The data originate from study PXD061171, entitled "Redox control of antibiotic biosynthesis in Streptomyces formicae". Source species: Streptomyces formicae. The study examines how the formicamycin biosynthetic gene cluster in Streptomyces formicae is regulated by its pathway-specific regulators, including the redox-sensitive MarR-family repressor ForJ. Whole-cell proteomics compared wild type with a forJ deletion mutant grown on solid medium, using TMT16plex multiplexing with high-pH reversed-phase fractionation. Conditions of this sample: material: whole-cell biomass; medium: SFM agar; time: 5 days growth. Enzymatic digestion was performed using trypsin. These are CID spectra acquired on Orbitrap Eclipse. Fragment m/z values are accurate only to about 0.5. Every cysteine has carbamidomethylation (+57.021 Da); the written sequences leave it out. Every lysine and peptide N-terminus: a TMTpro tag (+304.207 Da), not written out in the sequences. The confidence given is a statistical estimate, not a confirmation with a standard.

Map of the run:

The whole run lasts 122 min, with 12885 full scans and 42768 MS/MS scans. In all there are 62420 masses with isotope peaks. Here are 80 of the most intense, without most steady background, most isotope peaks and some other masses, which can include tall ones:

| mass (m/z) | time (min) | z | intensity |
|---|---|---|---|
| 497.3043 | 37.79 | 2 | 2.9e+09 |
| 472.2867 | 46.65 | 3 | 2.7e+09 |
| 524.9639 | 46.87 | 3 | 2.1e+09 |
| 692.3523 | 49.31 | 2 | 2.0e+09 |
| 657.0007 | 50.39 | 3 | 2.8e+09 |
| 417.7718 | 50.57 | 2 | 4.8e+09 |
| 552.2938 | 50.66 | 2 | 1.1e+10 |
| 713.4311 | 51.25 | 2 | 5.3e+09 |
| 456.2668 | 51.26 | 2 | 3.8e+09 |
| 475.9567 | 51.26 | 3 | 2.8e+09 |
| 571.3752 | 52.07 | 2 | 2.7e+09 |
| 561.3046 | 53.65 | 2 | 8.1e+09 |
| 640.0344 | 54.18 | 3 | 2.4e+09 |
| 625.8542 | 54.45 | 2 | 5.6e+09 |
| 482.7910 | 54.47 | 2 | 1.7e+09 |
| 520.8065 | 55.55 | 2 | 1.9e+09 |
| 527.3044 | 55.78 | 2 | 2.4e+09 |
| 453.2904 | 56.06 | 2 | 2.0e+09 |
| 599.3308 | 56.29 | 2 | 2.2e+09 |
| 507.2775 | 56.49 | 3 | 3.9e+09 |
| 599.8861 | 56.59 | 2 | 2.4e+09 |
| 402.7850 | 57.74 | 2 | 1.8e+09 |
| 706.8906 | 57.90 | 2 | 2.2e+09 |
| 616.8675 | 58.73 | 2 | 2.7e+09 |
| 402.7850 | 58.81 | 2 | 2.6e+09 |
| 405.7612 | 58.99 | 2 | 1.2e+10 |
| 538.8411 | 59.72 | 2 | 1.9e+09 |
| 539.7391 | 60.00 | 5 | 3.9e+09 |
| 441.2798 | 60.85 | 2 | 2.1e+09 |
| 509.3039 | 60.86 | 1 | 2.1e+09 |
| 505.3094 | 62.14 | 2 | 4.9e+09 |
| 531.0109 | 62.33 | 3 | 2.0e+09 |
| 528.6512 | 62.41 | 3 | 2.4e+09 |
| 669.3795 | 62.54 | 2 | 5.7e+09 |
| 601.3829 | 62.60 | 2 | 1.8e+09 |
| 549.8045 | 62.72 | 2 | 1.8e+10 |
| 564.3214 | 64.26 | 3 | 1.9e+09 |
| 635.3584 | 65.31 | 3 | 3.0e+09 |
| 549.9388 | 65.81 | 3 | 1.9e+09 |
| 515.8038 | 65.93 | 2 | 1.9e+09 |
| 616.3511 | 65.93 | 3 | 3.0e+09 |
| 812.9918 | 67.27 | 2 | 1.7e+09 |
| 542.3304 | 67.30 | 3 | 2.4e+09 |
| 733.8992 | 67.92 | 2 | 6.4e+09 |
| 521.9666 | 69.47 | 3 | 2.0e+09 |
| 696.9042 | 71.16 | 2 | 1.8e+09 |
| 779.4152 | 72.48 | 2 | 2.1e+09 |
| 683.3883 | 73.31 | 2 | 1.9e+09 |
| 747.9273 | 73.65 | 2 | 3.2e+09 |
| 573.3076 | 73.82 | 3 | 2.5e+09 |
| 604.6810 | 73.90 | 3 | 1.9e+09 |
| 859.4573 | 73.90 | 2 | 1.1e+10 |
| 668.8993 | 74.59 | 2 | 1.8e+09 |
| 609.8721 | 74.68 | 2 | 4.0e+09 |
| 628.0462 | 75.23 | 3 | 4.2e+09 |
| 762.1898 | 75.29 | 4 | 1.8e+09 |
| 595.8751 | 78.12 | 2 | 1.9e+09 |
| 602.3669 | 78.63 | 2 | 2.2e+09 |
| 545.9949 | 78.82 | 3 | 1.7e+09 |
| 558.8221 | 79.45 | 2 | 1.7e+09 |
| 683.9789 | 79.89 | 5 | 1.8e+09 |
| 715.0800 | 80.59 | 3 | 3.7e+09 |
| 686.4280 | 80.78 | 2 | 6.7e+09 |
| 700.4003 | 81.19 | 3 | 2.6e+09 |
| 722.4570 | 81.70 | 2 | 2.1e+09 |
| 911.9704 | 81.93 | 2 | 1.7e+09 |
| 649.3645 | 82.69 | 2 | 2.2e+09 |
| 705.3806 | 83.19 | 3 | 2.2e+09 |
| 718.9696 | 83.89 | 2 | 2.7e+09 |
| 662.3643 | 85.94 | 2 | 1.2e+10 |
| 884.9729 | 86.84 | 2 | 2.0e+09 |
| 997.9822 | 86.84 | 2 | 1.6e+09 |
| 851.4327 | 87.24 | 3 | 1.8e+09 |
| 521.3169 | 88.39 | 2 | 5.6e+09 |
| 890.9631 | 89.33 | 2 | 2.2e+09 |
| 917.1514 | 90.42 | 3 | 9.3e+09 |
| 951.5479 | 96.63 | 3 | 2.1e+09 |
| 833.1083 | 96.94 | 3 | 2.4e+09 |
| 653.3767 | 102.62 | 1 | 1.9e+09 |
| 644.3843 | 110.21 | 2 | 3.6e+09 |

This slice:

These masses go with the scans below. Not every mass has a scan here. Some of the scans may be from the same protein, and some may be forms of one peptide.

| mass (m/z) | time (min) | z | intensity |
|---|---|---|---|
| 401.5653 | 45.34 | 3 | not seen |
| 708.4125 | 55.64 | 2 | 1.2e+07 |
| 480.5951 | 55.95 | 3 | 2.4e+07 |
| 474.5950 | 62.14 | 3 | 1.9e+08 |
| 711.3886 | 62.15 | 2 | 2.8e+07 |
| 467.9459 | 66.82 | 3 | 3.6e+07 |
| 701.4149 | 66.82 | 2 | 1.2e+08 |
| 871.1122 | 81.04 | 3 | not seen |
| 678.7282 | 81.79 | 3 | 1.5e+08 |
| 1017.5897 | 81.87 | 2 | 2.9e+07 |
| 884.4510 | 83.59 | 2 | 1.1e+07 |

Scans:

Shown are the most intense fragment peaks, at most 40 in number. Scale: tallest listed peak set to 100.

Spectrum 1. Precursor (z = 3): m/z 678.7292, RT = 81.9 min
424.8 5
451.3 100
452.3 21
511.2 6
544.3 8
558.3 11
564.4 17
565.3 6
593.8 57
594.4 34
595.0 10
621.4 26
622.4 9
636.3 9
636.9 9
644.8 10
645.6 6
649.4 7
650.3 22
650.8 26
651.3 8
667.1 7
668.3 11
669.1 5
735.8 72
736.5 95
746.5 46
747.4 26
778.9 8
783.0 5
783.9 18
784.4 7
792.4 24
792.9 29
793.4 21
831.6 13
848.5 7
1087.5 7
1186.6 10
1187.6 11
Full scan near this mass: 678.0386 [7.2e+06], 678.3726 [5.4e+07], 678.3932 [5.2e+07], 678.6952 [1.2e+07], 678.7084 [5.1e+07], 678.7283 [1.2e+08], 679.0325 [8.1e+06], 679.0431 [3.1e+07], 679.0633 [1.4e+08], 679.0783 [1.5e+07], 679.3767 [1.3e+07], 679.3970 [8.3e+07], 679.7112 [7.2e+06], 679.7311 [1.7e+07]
Interpretation: EAQIPDEVINGLK
Match probability: 99%
Next best: n/a
Protein: Butyryl-CoA dehydrogenase (KY5_5837, A0A291QHD7)
Peaks accounted for: 424.8 (y5++), 451.3 (y1+), 452.3 (y1+ iso1), 544.3 (b7++), 564.4 (y2+), 565.3 (y2+ iso1), 593.8 (b8++), 621.4 (y3+), 622.4 (y3+ iso1), 636.3 (y9-NH3++ or y9-H2O++), 644.8 (y9++), 650.8 (b9++), 735.8 (b11++), 746.5 (b4+), 747.4 (b4+ iso1), 783.9 (b12-H2O++ or b12-NH3++), 831.6 (y5-NH3+), 848.5 (y5+), 1087.5 (b7+), 1186.6 (b8+)

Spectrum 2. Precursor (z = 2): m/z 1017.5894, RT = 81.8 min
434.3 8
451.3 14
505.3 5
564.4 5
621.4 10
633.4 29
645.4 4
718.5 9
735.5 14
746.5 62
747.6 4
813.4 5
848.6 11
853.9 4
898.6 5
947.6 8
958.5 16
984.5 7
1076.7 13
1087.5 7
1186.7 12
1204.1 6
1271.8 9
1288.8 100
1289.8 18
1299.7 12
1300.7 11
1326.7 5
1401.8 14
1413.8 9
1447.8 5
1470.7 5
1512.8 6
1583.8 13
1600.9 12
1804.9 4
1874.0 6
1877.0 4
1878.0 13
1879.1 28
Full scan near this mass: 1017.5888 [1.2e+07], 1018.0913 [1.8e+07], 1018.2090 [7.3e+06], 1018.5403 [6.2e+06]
The same neutral mass as scan 1, in a different charge state and at about the same time. Recurring here: scan 1's b4+, b7+, b8+, y1+, y2+, y3+ and y5+.
Interpretation: EAQIPDEVINGLK
Match probability: 99%
Next best: n/a
Protein: Butyryl-CoA dehydrogenase (KY5_5837, A0A291QHD7)
Peaks accounted for: 451.3 (y1+), 505.3 (b2+), 564.4 (y2+), 621.4 (y3+), 633.4 (b3+), 718.5 (a4+ or y4-NH3+), 735.5 (y4+), 746.5 (b4+), 747.6 (b4+ iso1), 848.6 (y5+), 947.6 (y6+), 958.5 (b6+), 1076.7 (y7+), 1087.5 (b7+), 1186.7 (b8+), 1271.8 (y9-NH3+ or a9+), 1288.8 (y9+), 1289.8 (y9+ iso1), 1299.7 (b9+), 1300.7 (b9+ iso1), 1401.8 (y10+), 1413.8 (b10+), 1470.7 (b11+), 1512.8 (y11-NH3+), 1583.8 (b12+), 1600.9 (y12+)

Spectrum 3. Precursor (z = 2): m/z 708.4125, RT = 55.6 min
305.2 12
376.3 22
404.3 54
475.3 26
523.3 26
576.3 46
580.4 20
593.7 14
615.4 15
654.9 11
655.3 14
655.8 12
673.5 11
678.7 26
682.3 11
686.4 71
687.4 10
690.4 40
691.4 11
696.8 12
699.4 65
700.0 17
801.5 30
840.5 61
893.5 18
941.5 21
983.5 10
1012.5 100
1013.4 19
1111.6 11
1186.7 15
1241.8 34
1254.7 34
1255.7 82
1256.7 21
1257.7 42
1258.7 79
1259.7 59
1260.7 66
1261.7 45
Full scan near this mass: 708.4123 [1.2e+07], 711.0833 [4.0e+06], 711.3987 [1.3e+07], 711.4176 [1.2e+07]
Interpretation: VATPQPLTER
Match probability: 99%
Next best: n/a
Protein: Rifampin monooxygenase (KY5_0184, A0A291Q0U3)
Peaks accounted for: 376.3 (a1+), 404.3 (b1+), 475.3 (b2+), 576.3 (b3+), 615.4 (y5+), 655.3 (b4-H2O+), 673.5 (b4+), 699.4 (p-H2O++), 801.5 (b5+), 840.5 (y7+), 941.5 (y8+), 1012.5 (y9+), 1013.4 (y9+ iso1), 1241.8 (b9+)

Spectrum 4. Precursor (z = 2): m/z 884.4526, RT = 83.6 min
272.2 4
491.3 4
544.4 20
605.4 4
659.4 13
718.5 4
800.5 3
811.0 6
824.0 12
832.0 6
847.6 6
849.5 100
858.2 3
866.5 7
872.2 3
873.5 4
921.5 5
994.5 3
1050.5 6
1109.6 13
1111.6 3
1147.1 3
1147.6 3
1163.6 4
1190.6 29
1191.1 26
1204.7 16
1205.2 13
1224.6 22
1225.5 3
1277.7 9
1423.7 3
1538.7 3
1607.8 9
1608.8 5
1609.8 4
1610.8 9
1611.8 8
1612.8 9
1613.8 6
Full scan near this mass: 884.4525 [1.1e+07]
Interpretation: WNIEFDDAGAIGR
Match probability: 99%
Next best: n/a
Protein: Glycine--tRNA ligase (glyQS, A0A291Q815)
Peaks accounted for: 491.3 (b1+), 544.4 (y6+), 605.4 (b2+), 659.4 (y7+), 718.5 (b3+), 847.6 (b4+), 921.5 (y9+), 994.5 (b5+), 1050.5 (y10+), 1109.6 (b6+), 1163.6 (y11+), 1224.6 (b7+), 1225.5 (b7+ iso1), 1277.7 (y12+), 1423.7 (b10+)

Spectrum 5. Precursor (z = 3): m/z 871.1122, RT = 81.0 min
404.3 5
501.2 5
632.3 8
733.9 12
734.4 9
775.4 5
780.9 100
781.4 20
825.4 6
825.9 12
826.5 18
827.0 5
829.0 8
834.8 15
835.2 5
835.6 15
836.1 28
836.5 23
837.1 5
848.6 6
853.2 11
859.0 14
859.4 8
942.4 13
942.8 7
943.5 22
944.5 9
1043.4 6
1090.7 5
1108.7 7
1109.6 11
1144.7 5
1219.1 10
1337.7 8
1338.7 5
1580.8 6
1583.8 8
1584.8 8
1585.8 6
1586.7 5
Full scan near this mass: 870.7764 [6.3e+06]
Interpretation: GCLVITAATNCTTPEVEEALR isolated at M+2
Match probability: 70%
Next best: GCLVITAATN[Deamidated]CTTPEVEEALR isolated at M+1 (20%)
A deamidated peptide is hard to tell from a heavier isotope of the unmodified one.
Protein: Transcriptional regulator, TetR family (KY5_5366, A0A291QFX1)
Fragments explained for the first candidate: 734.4 (b4+), 825.4 (b13-H2O++), 834.8 (b13++), 942.4 (y8+), 1043.4 (y9+), 1090.7 (b8+), 1144.7 (y10+)

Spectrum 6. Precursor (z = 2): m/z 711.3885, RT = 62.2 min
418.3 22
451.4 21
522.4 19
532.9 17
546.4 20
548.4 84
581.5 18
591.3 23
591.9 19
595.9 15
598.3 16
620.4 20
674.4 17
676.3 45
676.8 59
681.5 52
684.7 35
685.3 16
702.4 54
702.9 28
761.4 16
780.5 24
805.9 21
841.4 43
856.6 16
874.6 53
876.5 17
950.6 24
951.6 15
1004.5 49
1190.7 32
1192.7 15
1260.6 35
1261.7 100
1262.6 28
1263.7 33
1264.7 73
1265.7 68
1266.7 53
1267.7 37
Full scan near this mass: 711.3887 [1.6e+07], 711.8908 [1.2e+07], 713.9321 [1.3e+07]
Interpretation: LYELTHEGR
Match probability: 55%
Next best: n/a
Protein: Rifampin monooxygenase (KY5_0184, A0A291Q0U3), if the peptide is right
Peaks accounted for: 418.3 (b1+), 581.5 (b2+), 595.9 (b7++), 702.4 (p-H2O++), 841.4 (y7+), 1004.5 (y8+), 1190.7 (b7+)

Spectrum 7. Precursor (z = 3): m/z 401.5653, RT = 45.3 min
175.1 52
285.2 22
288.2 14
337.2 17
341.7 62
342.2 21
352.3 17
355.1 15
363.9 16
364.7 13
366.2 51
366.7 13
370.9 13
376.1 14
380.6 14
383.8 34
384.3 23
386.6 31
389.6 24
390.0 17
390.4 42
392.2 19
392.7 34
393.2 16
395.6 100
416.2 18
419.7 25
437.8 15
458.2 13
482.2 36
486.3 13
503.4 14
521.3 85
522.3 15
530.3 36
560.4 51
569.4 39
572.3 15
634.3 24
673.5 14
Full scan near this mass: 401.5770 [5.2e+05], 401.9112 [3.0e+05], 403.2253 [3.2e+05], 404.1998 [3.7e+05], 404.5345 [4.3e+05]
Interpretation: TDLSGHLR
Match probability: 99%
Next best: n/a
Protein: Butyryl-CoA dehydrogenase (KY5_5837, A0A291QHD7)
Peaks accounted for: 175.1 (y1+), 285.2 (y5++), 288.2 (y2+), 341.7 (y6++), 352.3 (b4-H2O++), 380.6 (b5-H2O++), 389.6 (b5++), 395.6 (p-H2O+++), 458.2 (b6++), 482.2 (y4+), 521.3 (b2+), 522.3 (b2+ iso1), 569.4 (y5+), 634.3 (b3+)

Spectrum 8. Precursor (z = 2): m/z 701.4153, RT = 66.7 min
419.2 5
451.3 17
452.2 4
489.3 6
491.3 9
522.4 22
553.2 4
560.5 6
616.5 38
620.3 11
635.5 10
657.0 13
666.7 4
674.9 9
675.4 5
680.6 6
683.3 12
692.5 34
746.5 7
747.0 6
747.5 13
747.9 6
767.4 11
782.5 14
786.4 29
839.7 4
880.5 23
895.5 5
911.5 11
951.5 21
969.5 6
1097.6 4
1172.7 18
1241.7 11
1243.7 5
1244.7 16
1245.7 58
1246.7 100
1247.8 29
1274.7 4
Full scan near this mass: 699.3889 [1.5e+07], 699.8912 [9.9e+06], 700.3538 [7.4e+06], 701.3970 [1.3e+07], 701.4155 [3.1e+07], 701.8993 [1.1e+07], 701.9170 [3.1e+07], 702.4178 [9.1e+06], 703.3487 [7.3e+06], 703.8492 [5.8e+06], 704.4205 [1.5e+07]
Interpretation: GEEFLAK
Match probability: 99%
Next best: n/a
Protein: Butyryl-CoA dehydrogenase (KY5_5837, A0A291QHD7)
Peaks accounted for: 451.3 (y1+), 452.2 (y1+ iso1), 491.3 (b2+), 522.4 (y2+), 620.3 (b3+), 635.5 (y3+), 692.5 (p-H2O++), 767.4 (b4+), 782.5 (y4+), 880.5 (b5+), 911.5 (y5+), 951.5 (b6+)

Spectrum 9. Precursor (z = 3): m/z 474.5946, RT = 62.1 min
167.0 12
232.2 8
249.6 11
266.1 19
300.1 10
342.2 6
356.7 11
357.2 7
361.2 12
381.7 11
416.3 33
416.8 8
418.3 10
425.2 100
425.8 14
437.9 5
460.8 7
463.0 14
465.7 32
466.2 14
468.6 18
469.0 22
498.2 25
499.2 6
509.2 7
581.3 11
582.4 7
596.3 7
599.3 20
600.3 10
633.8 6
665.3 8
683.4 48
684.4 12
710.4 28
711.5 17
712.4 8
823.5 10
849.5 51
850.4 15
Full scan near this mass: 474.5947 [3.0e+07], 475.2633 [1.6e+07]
Interpretation: LYELTHEGR
Match probability: 99%
Next best: n/a
Protein: Rifampin monooxygenase (KY5_0184, A0A291Q0U3)
Peaks accounted for: 167.0 (y4+++), 232.2 (y2+), 249.6 (y4++), 300.1 (y5++), 356.7 (y6++), 361.2 (y3+), 418.3 (b1+), 463.0 (b5++), 468.6 (p-H2O+++), 498.2 (y4+), 499.2 (y4+ iso1), 581.3 (b2+), 596.3 (b7++), 599.3 (y5+), 600.3 (y5+ iso1), 710.4 (b3+), 823.5 (b4+)

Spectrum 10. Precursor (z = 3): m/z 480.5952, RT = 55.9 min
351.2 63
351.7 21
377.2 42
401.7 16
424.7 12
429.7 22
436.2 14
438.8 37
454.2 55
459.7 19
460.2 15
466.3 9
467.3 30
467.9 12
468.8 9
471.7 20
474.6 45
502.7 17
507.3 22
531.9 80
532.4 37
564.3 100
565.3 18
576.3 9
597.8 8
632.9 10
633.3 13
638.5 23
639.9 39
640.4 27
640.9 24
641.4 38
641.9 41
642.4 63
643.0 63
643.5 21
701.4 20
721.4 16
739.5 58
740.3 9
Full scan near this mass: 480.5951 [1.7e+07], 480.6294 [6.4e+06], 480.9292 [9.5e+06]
Interpretation: YGLTHGAFGGR
Match probability: 99%
Next best: n/a
Protein: Transcriptional regulator, TetR family (KY5_5366, A0A291QFX1)
Peaks accounted for: 351.2 (y7++), 401.7 (y8++), 429.7 (b5-H2O++), 436.2 (y4+), 438.8 (b5++), 467.3 (b6++), 474.6 (p-H2O+++), 502.7 (b7++), 507.3 (y5+), 564.3 (y6+), 565.3 (y6+ iso1), 576.3 (b8++), 633.3 (b10++), 638.5 (b3+), 701.4 (y7+), 721.4 (b4-H2O+), 739.5 (b4+), 740.3 (b4+ iso1)

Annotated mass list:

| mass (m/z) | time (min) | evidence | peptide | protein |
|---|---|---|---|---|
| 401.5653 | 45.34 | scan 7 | TDLSGHLR | Butyryl-CoA dehydrogenase (A0A291QHD7) |
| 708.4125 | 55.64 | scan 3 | VATPQPLTER | Rifampin monooxygenase (A0A291Q0U3) |
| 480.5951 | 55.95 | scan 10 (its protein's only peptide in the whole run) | YGLTHGAFGGR | Transcriptional regulator, TetR family (A0A291QFX1) (rests on one peptide) |
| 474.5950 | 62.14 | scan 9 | LYELTHEGR | Rifampin monooxygenase (A0A291Q0U3) |
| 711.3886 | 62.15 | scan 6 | LYELTHEGR (uncertain) | Rifampin monooxygenase (A0A291Q0U3), if the peptide is right |
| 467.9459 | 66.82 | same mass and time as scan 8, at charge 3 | GEEFLAK | Butyryl-CoA dehydrogenase (A0A291QHD7) |
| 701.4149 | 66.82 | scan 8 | GEEFLAK | Butyryl-CoA dehydrogenase (A0A291QHD7) |
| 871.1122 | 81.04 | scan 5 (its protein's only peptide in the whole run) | GCLVITAATNCTTPEVEEALR isolated at M+2 (uncertain) | Transcriptional regulator, TetR family (A0A291QFX1) (rests on one peptide) |
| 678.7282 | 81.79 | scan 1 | EAQIPDEVINGLK | Butyryl-CoA dehydrogenase (A0A291QHD7) |
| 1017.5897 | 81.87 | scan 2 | EAQIPDEVINGLK | Butyryl-CoA dehydrogenase (A0A291QHD7) |
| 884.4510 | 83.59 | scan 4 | WNIEFDDAGAIGR | glyQS |

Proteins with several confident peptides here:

- Scans 1, 2, 7 and 8: 3 peptides of Butyryl-CoA dehydrogenase (KY5_5837, A0A291QHD7). These scans cover residues 64-70, 87-99 and 501-508 of its 649 residues.
- Scans 3 and 9: 2 peptides of Rifampin monooxygenase (KY5_0184, A0A291Q0U3). These scans cover residues 94-103 and 405-413 of its 478 residues. Scan 6 may belong here too.
- Scans 5 and 10: 2 peptides of Transcriptional regulator, TetR family (KY5_5366, A0A291QFX1). These scans cover residues 67-77 and 108-128 of its 205 residues.